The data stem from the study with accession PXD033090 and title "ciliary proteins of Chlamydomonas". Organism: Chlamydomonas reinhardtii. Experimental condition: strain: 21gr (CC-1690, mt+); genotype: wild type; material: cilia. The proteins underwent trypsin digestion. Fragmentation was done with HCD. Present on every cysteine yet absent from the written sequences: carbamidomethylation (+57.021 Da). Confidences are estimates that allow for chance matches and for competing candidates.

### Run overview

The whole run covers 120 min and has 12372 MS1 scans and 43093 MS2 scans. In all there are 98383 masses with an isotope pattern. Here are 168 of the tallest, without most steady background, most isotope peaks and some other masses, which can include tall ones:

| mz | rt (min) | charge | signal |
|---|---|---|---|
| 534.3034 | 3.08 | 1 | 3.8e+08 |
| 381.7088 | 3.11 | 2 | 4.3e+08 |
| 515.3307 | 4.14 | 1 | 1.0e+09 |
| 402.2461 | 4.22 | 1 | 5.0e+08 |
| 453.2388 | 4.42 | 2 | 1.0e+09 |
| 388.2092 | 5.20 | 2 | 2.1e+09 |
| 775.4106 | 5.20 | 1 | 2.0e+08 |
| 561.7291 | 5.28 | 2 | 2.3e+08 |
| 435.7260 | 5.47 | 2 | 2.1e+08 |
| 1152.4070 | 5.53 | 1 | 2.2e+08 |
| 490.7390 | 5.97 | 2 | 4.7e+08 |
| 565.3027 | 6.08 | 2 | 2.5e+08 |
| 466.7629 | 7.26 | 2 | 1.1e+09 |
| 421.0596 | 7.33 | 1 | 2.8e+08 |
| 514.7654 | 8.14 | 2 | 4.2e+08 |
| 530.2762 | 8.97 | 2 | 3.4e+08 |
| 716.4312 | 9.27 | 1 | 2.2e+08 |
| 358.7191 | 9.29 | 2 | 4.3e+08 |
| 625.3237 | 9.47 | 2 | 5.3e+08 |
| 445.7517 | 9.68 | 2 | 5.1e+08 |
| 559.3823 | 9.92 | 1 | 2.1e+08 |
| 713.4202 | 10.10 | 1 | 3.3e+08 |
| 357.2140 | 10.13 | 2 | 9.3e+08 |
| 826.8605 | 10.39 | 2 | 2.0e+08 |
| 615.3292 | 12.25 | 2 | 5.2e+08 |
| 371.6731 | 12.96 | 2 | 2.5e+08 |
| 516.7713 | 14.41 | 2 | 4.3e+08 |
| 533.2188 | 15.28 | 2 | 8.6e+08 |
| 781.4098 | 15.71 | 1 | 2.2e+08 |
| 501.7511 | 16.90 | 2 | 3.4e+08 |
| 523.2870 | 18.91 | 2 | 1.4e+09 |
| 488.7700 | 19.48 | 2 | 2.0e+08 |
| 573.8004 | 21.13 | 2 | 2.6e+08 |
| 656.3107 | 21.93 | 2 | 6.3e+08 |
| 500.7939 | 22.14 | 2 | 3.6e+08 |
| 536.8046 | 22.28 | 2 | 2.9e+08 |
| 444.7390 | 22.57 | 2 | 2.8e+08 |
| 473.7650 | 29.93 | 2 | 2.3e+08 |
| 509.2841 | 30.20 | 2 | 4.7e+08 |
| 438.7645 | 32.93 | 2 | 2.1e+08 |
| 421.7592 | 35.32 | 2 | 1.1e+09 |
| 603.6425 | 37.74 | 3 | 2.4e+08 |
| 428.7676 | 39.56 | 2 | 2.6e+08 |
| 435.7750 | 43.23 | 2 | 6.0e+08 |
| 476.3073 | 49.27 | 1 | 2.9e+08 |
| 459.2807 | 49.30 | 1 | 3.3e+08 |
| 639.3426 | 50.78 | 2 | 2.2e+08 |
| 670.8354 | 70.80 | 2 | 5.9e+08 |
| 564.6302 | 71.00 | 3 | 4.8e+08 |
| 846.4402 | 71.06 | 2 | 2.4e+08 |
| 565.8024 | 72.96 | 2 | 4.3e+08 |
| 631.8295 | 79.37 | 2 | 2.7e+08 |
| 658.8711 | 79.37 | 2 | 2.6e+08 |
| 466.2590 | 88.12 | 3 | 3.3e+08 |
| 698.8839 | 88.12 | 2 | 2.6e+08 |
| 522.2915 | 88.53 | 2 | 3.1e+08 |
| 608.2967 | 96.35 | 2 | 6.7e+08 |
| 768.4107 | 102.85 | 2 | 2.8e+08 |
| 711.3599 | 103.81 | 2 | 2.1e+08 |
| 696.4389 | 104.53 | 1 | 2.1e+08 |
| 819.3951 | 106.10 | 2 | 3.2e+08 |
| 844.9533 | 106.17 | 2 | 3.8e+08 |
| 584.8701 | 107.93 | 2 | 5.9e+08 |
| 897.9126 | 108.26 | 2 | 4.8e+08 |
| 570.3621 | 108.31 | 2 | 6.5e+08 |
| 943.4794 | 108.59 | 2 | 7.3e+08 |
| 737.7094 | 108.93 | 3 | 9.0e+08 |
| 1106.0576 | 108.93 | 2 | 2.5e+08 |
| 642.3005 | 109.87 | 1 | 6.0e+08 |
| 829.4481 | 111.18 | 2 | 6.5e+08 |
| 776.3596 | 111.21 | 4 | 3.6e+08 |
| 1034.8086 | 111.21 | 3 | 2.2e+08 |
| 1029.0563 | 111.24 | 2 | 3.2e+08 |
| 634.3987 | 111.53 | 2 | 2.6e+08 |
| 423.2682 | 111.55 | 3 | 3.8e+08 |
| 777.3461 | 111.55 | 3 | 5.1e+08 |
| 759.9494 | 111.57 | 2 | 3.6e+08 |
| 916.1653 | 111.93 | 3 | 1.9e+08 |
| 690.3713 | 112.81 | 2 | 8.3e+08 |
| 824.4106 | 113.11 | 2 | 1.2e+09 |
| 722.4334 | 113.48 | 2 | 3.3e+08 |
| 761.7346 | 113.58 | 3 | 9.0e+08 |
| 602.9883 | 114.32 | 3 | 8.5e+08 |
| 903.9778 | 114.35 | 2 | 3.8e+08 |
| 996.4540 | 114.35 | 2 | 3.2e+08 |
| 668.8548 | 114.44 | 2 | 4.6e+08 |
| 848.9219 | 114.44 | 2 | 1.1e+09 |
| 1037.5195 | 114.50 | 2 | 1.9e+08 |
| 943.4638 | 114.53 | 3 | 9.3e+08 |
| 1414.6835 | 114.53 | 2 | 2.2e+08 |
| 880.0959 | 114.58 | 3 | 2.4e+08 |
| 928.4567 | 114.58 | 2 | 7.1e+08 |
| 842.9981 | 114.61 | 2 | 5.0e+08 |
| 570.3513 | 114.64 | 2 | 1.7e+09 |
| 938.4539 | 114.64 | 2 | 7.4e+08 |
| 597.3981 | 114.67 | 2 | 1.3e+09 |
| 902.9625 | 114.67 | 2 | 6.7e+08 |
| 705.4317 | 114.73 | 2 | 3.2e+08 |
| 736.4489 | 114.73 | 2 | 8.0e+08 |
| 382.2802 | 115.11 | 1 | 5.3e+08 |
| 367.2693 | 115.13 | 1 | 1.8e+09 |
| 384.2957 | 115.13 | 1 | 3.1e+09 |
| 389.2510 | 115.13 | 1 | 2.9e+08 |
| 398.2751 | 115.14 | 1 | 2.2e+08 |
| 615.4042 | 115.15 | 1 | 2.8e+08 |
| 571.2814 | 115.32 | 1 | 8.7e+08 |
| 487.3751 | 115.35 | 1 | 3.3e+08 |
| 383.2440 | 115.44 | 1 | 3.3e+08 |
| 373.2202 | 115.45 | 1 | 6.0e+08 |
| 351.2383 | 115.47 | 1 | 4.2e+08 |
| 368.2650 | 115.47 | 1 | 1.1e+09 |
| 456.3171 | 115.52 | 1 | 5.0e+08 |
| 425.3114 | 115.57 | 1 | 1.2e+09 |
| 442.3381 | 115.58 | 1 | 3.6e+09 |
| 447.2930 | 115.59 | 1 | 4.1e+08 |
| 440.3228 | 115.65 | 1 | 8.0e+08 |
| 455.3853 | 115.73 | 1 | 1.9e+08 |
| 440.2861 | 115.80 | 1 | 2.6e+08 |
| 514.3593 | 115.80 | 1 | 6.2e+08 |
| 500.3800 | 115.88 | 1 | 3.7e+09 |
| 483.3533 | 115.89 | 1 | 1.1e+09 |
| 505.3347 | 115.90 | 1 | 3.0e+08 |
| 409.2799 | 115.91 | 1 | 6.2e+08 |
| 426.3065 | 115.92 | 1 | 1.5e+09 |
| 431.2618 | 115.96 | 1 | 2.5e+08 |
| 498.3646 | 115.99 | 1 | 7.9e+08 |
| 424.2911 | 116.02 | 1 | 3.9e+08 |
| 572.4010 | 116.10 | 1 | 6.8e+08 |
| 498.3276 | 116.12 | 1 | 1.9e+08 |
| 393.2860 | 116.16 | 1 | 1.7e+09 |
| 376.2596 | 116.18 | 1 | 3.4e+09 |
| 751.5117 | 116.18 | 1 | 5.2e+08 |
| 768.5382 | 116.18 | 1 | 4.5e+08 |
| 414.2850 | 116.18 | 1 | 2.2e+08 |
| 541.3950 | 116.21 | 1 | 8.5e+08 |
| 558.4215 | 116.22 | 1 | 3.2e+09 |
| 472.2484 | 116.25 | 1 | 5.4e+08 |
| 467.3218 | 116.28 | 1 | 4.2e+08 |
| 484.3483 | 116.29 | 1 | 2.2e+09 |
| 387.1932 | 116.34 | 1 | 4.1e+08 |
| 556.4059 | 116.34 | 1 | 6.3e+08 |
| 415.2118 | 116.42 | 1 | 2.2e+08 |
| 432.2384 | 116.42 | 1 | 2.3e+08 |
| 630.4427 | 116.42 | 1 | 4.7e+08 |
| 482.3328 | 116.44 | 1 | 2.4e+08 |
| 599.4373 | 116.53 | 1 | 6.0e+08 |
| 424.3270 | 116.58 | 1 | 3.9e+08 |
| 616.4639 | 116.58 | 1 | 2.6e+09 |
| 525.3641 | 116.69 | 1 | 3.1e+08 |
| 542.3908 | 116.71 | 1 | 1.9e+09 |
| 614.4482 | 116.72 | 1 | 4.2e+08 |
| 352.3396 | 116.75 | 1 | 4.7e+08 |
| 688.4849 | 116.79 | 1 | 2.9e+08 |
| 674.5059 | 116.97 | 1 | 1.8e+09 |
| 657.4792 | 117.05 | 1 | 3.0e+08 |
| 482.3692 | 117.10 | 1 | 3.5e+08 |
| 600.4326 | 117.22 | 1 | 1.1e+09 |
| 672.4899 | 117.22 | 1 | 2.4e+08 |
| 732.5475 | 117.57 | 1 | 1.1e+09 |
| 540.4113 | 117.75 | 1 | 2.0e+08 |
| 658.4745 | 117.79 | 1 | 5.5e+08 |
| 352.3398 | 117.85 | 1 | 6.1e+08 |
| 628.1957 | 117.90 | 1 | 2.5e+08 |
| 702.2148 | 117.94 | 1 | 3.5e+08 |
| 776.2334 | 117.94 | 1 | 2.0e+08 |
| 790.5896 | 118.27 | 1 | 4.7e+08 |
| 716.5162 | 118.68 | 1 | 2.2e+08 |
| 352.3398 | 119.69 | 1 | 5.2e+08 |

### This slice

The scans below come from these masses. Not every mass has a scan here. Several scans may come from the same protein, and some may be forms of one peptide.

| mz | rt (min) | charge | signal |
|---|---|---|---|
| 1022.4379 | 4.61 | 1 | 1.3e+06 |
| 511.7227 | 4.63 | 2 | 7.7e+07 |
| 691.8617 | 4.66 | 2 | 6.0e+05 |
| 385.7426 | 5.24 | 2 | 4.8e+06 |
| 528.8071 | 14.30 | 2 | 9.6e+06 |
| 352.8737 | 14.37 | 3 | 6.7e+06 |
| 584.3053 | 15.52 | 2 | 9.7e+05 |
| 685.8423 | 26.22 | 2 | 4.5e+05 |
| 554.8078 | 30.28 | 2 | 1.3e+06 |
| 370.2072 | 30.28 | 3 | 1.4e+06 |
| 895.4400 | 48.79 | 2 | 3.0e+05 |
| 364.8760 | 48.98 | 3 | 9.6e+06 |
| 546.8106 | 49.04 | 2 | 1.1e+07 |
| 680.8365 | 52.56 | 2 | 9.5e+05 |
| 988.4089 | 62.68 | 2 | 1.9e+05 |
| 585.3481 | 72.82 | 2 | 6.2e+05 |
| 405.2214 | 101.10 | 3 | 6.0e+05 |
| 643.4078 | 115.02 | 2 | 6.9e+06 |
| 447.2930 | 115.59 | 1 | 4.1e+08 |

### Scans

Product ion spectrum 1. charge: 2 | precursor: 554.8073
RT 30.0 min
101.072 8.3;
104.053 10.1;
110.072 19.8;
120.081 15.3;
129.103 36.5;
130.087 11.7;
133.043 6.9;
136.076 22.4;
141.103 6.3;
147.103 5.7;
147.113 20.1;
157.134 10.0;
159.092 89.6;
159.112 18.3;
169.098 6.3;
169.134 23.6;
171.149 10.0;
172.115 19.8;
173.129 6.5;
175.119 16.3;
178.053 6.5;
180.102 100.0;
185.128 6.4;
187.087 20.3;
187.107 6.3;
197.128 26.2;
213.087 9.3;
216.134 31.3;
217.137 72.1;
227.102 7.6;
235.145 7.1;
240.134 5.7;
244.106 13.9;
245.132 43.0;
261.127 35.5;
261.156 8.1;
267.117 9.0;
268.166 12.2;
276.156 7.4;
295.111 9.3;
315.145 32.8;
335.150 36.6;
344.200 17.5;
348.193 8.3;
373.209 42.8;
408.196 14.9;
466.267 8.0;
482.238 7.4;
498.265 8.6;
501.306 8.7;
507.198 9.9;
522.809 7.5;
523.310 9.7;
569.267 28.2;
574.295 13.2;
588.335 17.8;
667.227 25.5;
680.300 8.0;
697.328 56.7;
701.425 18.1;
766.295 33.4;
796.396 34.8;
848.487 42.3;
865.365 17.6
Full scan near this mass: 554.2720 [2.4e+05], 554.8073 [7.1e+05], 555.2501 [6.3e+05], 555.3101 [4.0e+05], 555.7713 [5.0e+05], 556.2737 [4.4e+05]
Assigned peaks: 104.053 -> imm. M, 120.081 -> imm. F, 129.103 -> y1-H2O+, 130.087 -> y1-NH3+, 147.113 -> y1+, 197.128 -> b2-CH4SO+, 261.127 -> b2+, 276.156 -> y2+, 373.209 -> y3+, 408.196 -> b3+, 466.267 -> y8-CH4SO++, 498.265 -> y8++, 501.306 -> y4+, 522.809 -> parent-CH4SO++, 523.310 -> parent-CH4SO++ 13C, 588.335 -> y5+, 701.425 -> y6+, 848.487 -> y7+
Top hit: LM[+15.9949]FLSKPEK
Assignment confidence: 99%
Alternative assignments: none close
Probably co-isolated: MLVVCGDCR, 2+, precursor 555.25. Ions: 175.119 -> y1+, 245.132 -> b2+, 335.150 -> y2+, 344.200 -> b3+, 507.198 -> y4+, 667.227 -> y5+, 766.295 -> y6+, 865.365 -> y7+

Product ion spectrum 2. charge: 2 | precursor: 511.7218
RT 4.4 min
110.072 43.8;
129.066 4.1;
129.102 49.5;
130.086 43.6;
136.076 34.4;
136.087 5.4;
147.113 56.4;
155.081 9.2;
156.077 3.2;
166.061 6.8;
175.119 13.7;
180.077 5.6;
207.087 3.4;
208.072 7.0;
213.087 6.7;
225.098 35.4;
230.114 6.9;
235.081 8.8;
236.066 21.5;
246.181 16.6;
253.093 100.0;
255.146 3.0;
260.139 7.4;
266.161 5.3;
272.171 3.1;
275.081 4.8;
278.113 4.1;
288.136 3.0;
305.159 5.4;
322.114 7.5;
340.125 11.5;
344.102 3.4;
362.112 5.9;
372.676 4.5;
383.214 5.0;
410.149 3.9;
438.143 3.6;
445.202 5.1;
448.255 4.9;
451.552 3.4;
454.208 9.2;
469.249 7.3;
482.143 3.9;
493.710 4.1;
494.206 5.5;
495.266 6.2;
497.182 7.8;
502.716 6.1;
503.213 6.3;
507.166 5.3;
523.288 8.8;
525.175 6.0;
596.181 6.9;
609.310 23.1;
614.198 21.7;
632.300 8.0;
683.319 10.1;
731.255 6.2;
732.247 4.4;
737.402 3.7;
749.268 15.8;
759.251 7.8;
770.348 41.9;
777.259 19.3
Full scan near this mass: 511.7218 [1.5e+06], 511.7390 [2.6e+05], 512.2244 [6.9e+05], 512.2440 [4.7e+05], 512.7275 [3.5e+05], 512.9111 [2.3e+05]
Assigned peaks: 110.072 -> imm. H, 129.102 -> y1-H2O+, 130.086 -> y1-NH3+, 136.076 -> imm. Y, 147.113 -> y1+, 225.098 -> a2+, 235.081 -> b2-H2O+, 246.181 -> y2+, 253.093 -> b2+, 275.081 -> internal CGG, 278.113 -> internal GGY, 322.114 -> b3-H2O+, 340.125 -> b3+, 362.112 -> internal SCGG, 438.143 -> internal CGGY, 445.202 -> y8-H2O++, 448.255 -> y4-H2O+, 454.208 -> y8++, 482.143 -> b4-H2O+, 502.716 -> parent-H2O++, 503.213 -> parent-NH3++, 523.288 -> y5+, 614.198 -> b6+, 683.319 -> y6+, 749.268 -> a7+, 759.251 -> b7-H2O+, 770.348 -> y7+, 777.259 -> b7+
Top hit: DHSCGGYVK
Assignment confidence: 99%
Alternative assignments: none close

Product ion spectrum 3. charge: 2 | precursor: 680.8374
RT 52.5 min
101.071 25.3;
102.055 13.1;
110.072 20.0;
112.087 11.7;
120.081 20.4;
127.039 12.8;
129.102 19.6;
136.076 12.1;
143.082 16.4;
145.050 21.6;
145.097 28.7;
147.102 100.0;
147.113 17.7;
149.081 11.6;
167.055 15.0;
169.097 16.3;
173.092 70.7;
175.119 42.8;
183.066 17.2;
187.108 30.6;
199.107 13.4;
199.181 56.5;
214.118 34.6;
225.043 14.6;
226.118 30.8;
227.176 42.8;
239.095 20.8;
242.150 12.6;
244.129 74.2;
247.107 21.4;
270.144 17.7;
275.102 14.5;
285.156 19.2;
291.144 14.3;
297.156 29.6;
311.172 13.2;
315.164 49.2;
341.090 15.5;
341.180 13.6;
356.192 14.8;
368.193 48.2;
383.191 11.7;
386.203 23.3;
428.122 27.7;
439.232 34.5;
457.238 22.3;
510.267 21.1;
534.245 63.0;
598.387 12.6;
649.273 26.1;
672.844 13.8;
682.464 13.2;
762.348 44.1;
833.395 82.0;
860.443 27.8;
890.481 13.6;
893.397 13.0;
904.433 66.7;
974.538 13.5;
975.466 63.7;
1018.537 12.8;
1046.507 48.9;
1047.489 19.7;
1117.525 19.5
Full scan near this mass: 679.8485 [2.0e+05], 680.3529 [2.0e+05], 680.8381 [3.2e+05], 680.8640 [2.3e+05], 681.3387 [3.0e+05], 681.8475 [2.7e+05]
Assigned peaks: 112.087 -> imm. R-NH3, 143.082 -> internal AA, 145.097 -> a2+, 173.092 -> b2+, 175.119 -> y1+, 214.118 -> internal AAA, 226.118 -> b3-H2O+, 244.129 -> b3+, 285.156 -> internal AAAA, 297.156 -> b4-H2O+, 315.164 -> b4+, 368.193 -> b5-H2O+, 386.203 -> b5+, 439.232 -> b6-H2O+, 457.238 -> b6+, 510.267 -> b7-H2O+, 534.245 -> y5+, 649.273 -> y6+, 762.348 -> y7+, 833.395 -> y8+, 904.433 -> y9+, 975.466 -> y10+, 1046.507 -> y11+
Top hit: TAAAAAAALDAAGCR
Assignment confidence: 99%
Alternative assignments: none close

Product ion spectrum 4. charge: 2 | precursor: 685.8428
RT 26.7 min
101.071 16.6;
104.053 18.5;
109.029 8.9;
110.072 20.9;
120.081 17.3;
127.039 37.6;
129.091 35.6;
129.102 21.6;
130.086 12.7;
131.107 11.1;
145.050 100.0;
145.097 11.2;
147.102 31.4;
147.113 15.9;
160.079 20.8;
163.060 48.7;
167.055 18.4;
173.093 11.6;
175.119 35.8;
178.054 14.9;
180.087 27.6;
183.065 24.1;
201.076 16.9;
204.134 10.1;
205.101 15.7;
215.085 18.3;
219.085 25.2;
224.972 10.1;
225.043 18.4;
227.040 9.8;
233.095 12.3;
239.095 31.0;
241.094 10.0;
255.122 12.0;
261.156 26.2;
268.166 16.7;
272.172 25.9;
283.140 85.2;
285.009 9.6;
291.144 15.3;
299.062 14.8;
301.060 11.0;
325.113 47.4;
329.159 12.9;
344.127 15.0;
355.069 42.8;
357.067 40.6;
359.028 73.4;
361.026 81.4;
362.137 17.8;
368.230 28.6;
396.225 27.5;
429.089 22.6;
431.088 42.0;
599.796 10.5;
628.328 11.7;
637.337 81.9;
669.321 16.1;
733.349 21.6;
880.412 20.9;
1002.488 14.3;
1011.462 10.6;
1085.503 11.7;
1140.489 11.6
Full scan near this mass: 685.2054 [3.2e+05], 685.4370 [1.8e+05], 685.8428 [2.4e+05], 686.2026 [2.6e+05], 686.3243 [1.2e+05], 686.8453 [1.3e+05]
Assigned peaks: 101.071 -> imm. Q, 104.053 -> imm. M, 110.072 -> imm. H, 129.102 -> y1-H2O+, 130.086 -> y1-NH3+, 145.097 -> a2+, 147.113 -> y1+, 173.093 -> b2+, 204.134 -> y2+, 261.156 -> y3+, 268.166 -> b3-H2O+, 599.796 -> y11++, 1085.503 -> y10+
Top hit: ATLADHEQMLGGK
Assignment confidence: 90%
Alternative assignments: none close
Probably co-isolated: MTEMFSQQNEK, 2+, precursor 686.80. Ions: 233.095 -> b2+, 362.137 -> b3+, 733.349 -> y6+, 880.412 -> y7+, 1011.462 -> y8+

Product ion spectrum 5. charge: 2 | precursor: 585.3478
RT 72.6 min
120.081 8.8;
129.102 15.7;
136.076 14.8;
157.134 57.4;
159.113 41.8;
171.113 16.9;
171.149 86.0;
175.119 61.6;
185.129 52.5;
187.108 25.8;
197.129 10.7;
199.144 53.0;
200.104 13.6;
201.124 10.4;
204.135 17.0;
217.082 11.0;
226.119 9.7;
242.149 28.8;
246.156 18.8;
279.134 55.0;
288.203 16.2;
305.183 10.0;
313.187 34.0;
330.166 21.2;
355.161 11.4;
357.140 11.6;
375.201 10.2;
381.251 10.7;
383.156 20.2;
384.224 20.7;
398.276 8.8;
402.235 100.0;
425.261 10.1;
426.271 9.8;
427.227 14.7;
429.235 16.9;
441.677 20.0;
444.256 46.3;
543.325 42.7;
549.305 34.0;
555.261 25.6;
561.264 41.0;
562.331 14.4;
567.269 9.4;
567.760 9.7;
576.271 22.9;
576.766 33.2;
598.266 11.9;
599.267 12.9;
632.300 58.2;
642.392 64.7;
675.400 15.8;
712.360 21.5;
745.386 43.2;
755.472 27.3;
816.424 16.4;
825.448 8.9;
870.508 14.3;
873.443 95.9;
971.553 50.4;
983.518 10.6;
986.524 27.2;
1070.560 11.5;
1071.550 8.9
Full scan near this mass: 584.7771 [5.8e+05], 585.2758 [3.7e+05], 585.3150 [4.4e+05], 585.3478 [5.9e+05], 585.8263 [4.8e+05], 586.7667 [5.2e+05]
Assigned peaks: 171.149 -> a2+, 175.119 -> y1+, 199.144 -> b2+, 313.187 -> y6-NH3++, 330.166 -> internal TDI, 427.227 -> y4-NH3+, 429.235 -> internal VTDI, 444.256 -> y4+, 543.325 -> y5+, 642.392 -> y6+, 755.472 -> y7+, 870.508 -> y8+, 971.553 -> y9+
Top hit: VVTDIVVPATR
Assignment confidence: 99%
Alternative assignments: none close
Probably co-isolated: VSGTLYFPTGK, 2+, precursor 585.31. Ions: 187.108 -> b2+, 204.135 -> y2+, 305.183 -> y3+, 402.235 -> y4+, 549.305 -> y5+, 825.448 -> y7+, 983.518 -> y9+

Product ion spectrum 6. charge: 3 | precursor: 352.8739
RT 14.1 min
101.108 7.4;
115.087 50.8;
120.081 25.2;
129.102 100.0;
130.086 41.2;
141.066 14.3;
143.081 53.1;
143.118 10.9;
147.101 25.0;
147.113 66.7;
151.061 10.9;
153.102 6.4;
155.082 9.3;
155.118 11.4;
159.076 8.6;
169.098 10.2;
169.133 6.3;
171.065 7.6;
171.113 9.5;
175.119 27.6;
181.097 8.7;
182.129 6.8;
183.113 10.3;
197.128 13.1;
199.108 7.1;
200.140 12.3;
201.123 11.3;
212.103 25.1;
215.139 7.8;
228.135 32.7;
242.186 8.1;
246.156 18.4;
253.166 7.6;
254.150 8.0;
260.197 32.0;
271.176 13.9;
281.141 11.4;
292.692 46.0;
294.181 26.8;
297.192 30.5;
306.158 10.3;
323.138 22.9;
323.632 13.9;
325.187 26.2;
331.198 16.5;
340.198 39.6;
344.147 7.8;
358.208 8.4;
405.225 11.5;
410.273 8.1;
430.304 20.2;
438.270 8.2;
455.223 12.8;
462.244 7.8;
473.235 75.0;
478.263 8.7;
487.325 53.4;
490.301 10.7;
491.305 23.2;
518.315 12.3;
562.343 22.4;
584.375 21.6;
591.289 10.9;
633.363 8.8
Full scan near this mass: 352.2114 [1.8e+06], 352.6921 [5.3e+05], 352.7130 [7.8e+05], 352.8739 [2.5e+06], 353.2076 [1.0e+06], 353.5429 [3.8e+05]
Assigned peaks: 101.108 -> a1+, 129.102 -> y1-H2O+, 130.086 -> y1-NH3+, 147.113 -> y1+, 182.129 -> b2-H2O+, 183.113 -> b2-NH3+, 200.140 -> b2+, 212.103 -> internal PGG, 228.135 -> internal GGL, 242.186 -> y2-H2O+, 253.166 -> b3-H2O+, 254.150 -> b3-NH3+, 260.197 -> y2+, 271.176 -> b3+, 292.692 -> y6++, 325.187 -> internal PGGL, 340.198 -> b4-H2O+, 358.208 -> b4+, 430.304 -> y4+, 438.270 -> internal PGGLL, 455.223 -> b5-H2O+, 473.235 -> b5+, 487.325 -> y5+, 584.375 -> y6+
Top hit: KAASDPGGLLK
Assignment confidence: 99%
Alternative assignments: none close

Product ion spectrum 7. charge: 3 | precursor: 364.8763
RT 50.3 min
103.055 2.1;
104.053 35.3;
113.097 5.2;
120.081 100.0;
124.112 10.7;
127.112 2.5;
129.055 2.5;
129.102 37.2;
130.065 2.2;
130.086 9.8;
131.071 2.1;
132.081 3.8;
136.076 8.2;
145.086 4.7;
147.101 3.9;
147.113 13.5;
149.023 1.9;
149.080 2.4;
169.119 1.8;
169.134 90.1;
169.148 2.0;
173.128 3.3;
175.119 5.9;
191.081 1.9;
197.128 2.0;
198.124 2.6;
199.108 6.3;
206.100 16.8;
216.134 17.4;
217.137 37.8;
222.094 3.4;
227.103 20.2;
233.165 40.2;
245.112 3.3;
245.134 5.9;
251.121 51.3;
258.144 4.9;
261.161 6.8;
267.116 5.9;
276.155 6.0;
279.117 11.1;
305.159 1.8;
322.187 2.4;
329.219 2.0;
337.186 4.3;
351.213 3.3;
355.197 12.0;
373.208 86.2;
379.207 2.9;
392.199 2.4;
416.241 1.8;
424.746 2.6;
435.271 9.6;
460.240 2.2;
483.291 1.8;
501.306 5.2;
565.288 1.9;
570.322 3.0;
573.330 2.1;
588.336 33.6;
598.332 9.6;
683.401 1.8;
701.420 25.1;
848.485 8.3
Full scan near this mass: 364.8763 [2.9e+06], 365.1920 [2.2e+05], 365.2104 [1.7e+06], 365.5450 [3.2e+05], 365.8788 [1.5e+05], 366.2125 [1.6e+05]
Against scan 1, this peptide measures about 15.99 Da lighter. The peaks in common include that scan's y1+, y2+, y3+, y4+, y5+, y6+ and y7+. Shifted by that mass: scan 1's b2+ to 245.134, b3+ to 392.199.
Assigned peaks: 104.053 -> imm. M, 120.081 -> imm. F, 129.102 -> y1-H2O+, 130.086 -> y1-NH3+, 147.113 -> y1+, 198.124 -> internal SK-H2O, 199.108 -> internal PE-CO, 216.134 -> internal SK, 217.137 -> a2+, 227.103 -> internal PE, 233.165 -> internal FL-CO, 245.134 -> b2+, 251.121 -> internal MF-CO, 258.144 -> y2-H2O+, 261.161 -> internal FL, 276.155 -> y2+, 279.117 -> internal MF, 329.219 -> internal LSK, 351.213 -> y6++, 355.197 -> y3-H2O+, 373.208 -> y3+, 392.199 -> b3+, 416.241 -> y7-NH3++, 424.746 -> y7++, 483.291 -> y4-H2O+, 501.306 -> y4+, 570.322 -> y5-H2O+, 588.336 -> y5+, 683.401 -> y6-H2O+, 701.420 -> y6+, 848.485 -> y7+
Top hit: LMFLSKPEK
Assignment confidence: 99%
Alternative assignments: none close

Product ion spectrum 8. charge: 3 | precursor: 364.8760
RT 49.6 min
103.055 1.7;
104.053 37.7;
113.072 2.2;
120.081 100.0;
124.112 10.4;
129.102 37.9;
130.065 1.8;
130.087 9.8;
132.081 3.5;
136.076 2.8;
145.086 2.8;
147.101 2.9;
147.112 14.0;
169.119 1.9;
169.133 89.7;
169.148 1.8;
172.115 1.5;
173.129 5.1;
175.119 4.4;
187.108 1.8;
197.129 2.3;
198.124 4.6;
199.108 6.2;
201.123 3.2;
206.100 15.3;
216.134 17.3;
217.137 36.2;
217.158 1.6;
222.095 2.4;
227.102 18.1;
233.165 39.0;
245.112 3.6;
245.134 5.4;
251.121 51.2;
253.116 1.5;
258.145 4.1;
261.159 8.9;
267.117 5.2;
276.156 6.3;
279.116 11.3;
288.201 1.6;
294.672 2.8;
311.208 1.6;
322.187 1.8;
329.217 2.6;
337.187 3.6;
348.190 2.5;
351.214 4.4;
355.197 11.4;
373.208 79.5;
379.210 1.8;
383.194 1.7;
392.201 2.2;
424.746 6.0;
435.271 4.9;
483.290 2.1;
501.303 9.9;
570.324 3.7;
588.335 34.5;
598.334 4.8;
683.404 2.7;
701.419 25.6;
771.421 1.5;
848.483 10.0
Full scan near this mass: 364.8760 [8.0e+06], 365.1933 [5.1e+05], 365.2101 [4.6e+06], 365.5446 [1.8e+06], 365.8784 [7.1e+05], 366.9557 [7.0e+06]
Same precursor as scan 7. Shared peaks include scan 7's y2+, y3+, y4+, y5+, y6+, y6++, y7+ and y7++.
Assigned peaks: 104.053 -> imm. M, 120.081 -> imm. F, 129.102 -> y1-H2O+, 130.087 -> y1-NH3+, 147.112 -> y1+, 173.129 -> internal LS-CO, 187.108 -> y3++, 198.124 -> internal SK-H2O, 199.108 -> internal PE-CO, 201.123 -> internal LS, 216.134 -> internal SK, 217.137 -> a2+, 227.102 -> internal PE, 233.165 -> internal FL-CO, 245.134 -> b2+, 251.121 -> internal MF-CO, 258.145 -> y2-H2O+, 261.159 -> internal FL, 276.156 -> y2+, 279.116 -> internal MF, 294.672 -> y5++, 311.208 -> internal LSK-H2O, 329.217 -> internal LSK, 348.190 -> internal FLS, 351.214 -> y6++, 355.197 -> y3-H2O+, 373.208 -> y3+, 392.201 -> b3+, 424.746 -> y7++, 483.290 -> y4-H2O+, 501.303 -> y4+, 570.324 -> y5-H2O+, 588.335 -> y5+, 683.404 -> y6-H2O+, 701.419 -> y6+, 848.483 -> y7+
Top hit: LMFLSKPEK
Assignment confidence: 99%
Alternative assignments: none close

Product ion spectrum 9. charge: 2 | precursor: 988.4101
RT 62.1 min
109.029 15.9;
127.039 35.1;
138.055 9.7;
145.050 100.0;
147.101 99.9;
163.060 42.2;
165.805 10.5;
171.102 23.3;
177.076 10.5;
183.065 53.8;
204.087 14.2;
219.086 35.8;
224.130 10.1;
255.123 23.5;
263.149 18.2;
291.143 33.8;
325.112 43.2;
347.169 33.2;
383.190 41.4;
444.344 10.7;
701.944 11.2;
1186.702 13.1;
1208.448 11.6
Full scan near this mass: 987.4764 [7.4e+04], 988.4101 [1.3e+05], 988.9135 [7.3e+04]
Assigned peaks: no assignments
Top hit: unknown

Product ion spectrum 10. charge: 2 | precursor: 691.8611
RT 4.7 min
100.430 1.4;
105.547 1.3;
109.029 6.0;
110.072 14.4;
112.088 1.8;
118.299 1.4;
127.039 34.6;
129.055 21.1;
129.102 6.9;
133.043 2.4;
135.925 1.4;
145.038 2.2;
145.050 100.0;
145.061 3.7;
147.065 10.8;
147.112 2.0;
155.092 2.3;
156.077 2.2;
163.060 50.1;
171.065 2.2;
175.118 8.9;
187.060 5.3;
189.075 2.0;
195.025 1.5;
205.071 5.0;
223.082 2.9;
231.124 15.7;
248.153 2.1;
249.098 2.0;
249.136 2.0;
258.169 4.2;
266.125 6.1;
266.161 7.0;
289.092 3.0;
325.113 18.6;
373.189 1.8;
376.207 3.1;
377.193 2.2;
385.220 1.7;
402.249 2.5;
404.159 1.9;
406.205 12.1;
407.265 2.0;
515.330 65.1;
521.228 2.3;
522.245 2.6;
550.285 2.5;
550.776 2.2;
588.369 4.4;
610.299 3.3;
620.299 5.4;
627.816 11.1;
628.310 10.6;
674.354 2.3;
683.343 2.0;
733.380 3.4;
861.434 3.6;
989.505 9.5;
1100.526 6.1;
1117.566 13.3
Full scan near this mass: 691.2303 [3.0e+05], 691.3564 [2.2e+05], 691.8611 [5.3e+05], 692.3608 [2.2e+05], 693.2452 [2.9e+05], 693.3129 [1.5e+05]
Assigned peaks: 110.072 -> imm. H, 112.088 -> imm. R-NH3, 175.118 -> y1+, 248.153 -> b2-H2O+, 249.136 -> b2-NH3+, 266.161 -> b2+, 376.207 -> b3-H2O+, 377.193 -> b3-NH3+, 406.205 -> y4+, 521.228 -> y5+, 550.285 -> y10-H2O++, 550.776 -> y10-NH3++, 620.299 -> y6+, 627.816 -> y11++, 683.343 -> parent-NH3++, 733.380 -> y7+, 861.434 -> y8+, 989.505 -> y9+, 1100.526 -> y10-NH3+, 1117.566 -> y10+
Top hit: KHQQQLVDSSGR
Assignment confidence: 99%
Alternative assignments: none close

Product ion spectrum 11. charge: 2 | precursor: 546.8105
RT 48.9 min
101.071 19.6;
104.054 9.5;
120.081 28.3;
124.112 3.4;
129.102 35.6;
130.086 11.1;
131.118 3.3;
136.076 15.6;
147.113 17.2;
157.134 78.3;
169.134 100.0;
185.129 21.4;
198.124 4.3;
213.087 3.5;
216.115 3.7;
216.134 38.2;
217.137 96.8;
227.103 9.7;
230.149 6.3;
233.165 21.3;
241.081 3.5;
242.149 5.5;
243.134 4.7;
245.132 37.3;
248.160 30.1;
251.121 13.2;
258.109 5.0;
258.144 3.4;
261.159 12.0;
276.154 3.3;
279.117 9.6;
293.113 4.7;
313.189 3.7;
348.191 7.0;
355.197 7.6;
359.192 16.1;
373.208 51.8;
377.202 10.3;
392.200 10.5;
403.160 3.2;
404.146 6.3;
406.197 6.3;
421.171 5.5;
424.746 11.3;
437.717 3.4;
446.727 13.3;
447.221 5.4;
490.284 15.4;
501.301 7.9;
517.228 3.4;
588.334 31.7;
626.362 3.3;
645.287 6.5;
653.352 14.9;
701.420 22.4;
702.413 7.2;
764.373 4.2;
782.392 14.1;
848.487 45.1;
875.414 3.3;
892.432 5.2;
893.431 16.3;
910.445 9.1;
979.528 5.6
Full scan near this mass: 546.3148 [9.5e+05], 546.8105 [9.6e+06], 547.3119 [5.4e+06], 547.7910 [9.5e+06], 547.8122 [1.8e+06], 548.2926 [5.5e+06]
Same neutral mass as scan 8, at another charge. The peaks in common include that scan's y1+, y2+, y3+, y4+, y5+, y6+, y7+ and y7++.
Assigned peaks: 104.054 -> imm. M, 120.081 -> imm. F, 129.102 -> y1-H2O+, 130.086 -> y1-NH3+, 147.113 -> y1+, 217.137 -> a2+, 242.149 -> y4-H2O++, 245.132 -> b2+, 258.144 -> y2-H2O+, 276.154 -> y2+, 348.191 -> internal FLS, 355.197 -> y3-H2O+, 373.208 -> y3+, 392.200 -> b3+, 424.746 -> y7++, 501.301 -> y4+, 588.334 -> y5+, 701.420 -> y6+, 848.487 -> y7+, 979.528 -> y8+
Top hit: LMFLSKPEK
Assignment confidence: 99%
Alternative assignments: none close
Probably co-isolated: ALQEYLETK, 2+, precursor 547.79. Ions: 185.129 -> b2+, 248.160 -> y2+, 313.189 -> b3+, 377.202 -> y3+, 490.284 -> y4+, 653.352 -> y5+, 782.392 -> y6+, 910.445 -> y7+

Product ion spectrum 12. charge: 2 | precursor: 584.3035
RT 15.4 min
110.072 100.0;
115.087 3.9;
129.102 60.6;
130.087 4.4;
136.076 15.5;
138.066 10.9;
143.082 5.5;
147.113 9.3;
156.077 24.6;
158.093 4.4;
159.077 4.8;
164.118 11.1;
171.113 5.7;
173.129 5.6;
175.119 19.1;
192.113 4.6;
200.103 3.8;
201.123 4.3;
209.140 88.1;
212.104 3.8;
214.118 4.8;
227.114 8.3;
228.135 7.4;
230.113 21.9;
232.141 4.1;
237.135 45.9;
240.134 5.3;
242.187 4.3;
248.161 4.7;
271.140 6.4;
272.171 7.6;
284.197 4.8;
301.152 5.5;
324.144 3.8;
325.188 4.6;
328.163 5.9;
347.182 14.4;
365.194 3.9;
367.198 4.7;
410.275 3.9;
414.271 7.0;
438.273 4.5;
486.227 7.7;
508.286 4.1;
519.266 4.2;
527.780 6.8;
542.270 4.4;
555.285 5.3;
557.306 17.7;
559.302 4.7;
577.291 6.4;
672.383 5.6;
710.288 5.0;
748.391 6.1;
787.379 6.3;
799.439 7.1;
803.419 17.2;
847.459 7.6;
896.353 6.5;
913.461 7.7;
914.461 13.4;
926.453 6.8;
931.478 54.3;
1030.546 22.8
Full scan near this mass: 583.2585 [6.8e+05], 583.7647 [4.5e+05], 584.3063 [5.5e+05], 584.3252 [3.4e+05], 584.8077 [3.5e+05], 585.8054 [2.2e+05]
Assigned peaks: 110.072 -> imm. H, 158.093 -> y1-NH3+, 175.119 -> y1+, 209.140 -> a2+, 214.118 -> internal NV, 228.135 -> internal VQ, 232.141 -> y2+, 237.135 -> b2+, 271.140 -> internal NVG, 328.163 -> internal NNV, 347.182 -> b3-H2O+, 365.194 -> b3+, 542.270 -> y5-NH3+, 672.383 -> y6+, 803.419 -> y7+, 914.461 -> y8-NH3+, 931.478 -> y8+, 1030.546 -> y9+
Top hit: HVQMLNNVGR
Assignment confidence: 90%
Alternative assignments: none close

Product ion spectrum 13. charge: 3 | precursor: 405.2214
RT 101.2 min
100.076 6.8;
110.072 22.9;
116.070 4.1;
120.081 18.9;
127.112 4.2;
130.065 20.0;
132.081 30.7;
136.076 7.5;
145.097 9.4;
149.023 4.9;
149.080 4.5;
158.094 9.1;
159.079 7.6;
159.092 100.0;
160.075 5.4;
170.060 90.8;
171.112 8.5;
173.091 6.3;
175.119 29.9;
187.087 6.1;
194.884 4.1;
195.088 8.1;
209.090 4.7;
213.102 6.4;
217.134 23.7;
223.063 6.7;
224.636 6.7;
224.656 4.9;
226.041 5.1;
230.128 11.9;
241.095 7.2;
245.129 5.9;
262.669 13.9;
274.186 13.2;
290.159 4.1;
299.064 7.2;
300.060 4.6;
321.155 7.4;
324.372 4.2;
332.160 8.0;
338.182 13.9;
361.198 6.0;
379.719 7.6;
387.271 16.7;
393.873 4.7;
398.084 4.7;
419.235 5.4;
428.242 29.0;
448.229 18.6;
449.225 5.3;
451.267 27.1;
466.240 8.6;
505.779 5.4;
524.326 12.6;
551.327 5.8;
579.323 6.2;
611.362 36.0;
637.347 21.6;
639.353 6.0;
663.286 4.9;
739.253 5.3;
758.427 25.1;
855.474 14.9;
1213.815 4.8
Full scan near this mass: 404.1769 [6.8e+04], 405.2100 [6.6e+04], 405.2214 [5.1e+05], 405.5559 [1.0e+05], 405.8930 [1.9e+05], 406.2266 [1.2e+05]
Assigned peaks: 110.072 -> imm. H, 120.081 -> imm. F, 145.097 -> internal AT-CO, 158.094 -> y1-NH3+, 159.092 -> imm. W, 173.091 -> internal AT, 175.119 -> y1+, 217.134 -> internal PF-CO, 230.128 -> a2+, 245.129 -> internal PF, 262.669 -> y4++, 274.186 -> y2+, 332.160 -> internal PFS, 338.182 -> internal SHL, 379.719 -> y6++, 387.271 -> y3+, 419.235 -> y7-H2O++, 428.242 -> y7++, 505.779 -> y9-NH3++, 524.326 -> y4+, 611.362 -> y5+, 758.427 -> y6+, 855.474 -> y7+
Top hit: WATPFSHLVR
Assignment confidence: 99%
Alternative assignments: none close

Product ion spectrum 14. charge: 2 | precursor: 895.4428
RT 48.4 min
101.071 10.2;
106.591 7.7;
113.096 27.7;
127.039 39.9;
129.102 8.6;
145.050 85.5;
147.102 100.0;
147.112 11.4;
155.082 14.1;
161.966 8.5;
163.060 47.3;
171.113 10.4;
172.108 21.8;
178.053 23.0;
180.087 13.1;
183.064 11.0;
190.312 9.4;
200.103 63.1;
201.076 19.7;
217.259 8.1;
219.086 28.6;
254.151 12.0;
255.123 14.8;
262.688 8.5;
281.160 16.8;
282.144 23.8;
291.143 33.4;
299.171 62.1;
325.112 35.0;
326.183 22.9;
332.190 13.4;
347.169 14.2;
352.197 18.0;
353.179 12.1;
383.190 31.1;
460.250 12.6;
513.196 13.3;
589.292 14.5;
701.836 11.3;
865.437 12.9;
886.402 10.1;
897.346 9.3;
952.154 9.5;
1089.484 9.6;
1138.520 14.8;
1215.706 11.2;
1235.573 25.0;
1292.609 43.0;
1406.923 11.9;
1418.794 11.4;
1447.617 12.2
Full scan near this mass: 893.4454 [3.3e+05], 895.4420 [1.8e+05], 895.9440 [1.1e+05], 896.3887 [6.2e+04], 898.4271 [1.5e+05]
Assigned peaks: 101.071 -> a1+, 129.102 -> y1-H2O+, 147.112 -> y1+, 172.108 -> a2+, 200.103 -> b2+, 281.160 -> b3-H2O+, 282.144 -> b3-NH3+, 299.171 -> b3+, 332.190 -> y3+, 352.197 -> b4-H2O+, 353.179 -> b4-NH3+, 460.250 -> y4+, 589.292 -> y5+, 701.836 -> y13-H2O++, 865.437 -> y7+, 1292.609 -> y12+
Top hit: QAVAQGPGSEYLEQGQK
Assignment confidence: 99%
Alternative assignments: none close

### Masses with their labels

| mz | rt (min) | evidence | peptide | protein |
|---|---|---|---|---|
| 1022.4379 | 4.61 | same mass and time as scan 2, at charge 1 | DHSCGGYVK | Fungal lipase-type domain-containing protein (A0A2K3DE56) |
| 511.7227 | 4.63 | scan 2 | DHSCGGYVK | Fungal lipase-type domain-containing protein (A0A2K3DE56) |
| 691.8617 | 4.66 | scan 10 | KHQQQLVDSSGR | Uncharacterized protein (A0A2K3DUK2) |
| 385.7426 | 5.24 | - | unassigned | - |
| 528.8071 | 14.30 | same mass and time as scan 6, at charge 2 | KAASDPGGLLK | Fungal lipase-type domain-containing protein (A0A2K3DE56) |
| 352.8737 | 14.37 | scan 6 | KAASDPGGLLK | Fungal lipase-type domain-containing protein (A0A2K3DE56) |
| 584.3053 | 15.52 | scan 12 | HVQMLNNVGR | Uncharacterized protein (A0A2K3DUK2) |
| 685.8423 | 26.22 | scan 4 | ATLADHEQMLGGK | Uncharacterized protein (A0A2K3DUK2) |
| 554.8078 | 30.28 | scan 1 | LM[+15.9949]FLSKPEK | Fungal lipase-type domain-containing protein (A0A2K3DE56) |
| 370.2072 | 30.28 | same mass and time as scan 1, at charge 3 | LM[+15.9949]FLSKPEK | Fungal lipase-type domain-containing protein (A0A2K3DE56) |
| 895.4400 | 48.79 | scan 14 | QAVAQGPGSEYLEQGQK | Uncharacterized protein (A0A2K3DUK2) |
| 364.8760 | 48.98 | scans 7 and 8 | LMFLSKPEK | Fungal lipase-type domain-containing protein (A0A2K3DE56) |
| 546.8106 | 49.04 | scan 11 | LMFLSKPEK | Fungal lipase-type domain-containing protein (A0A2K3DE56) |
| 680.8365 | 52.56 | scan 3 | TAAAAAAALDAAGCR | Uncharacterized protein (A0A2K3DUK2) |
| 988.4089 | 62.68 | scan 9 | unassigned | - |
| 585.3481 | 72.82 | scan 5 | VVTDIVVPATR | Uncharacterized protein (A0A2K3DUK2) |
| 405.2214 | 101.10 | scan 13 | WATPFSHLVR | Uncharacterized protein (A0A2K3DUK2) |
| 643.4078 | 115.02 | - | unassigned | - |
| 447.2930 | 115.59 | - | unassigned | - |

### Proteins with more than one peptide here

- Scans 1, 2, 6, 7, 8 and 11: 3 peptides of Fungal lipase-type domain-containing protein (CHLRE_09g390615v5, A0A2K3DE56). These scans cover residues 385-395, 426-434 and 462-470 of its 483 residues.
- Scans 3, 4, 5, 10, 12, 13 and 14: 7 peptides of Uncharacterized protein (CHLRE_04g225200v5, A0A2K3DUK2). These scans cover residues 286-296, 322-331, 538-547, 571-582, 654-668, 864-880 and 1165-1177 of its 1268 residues.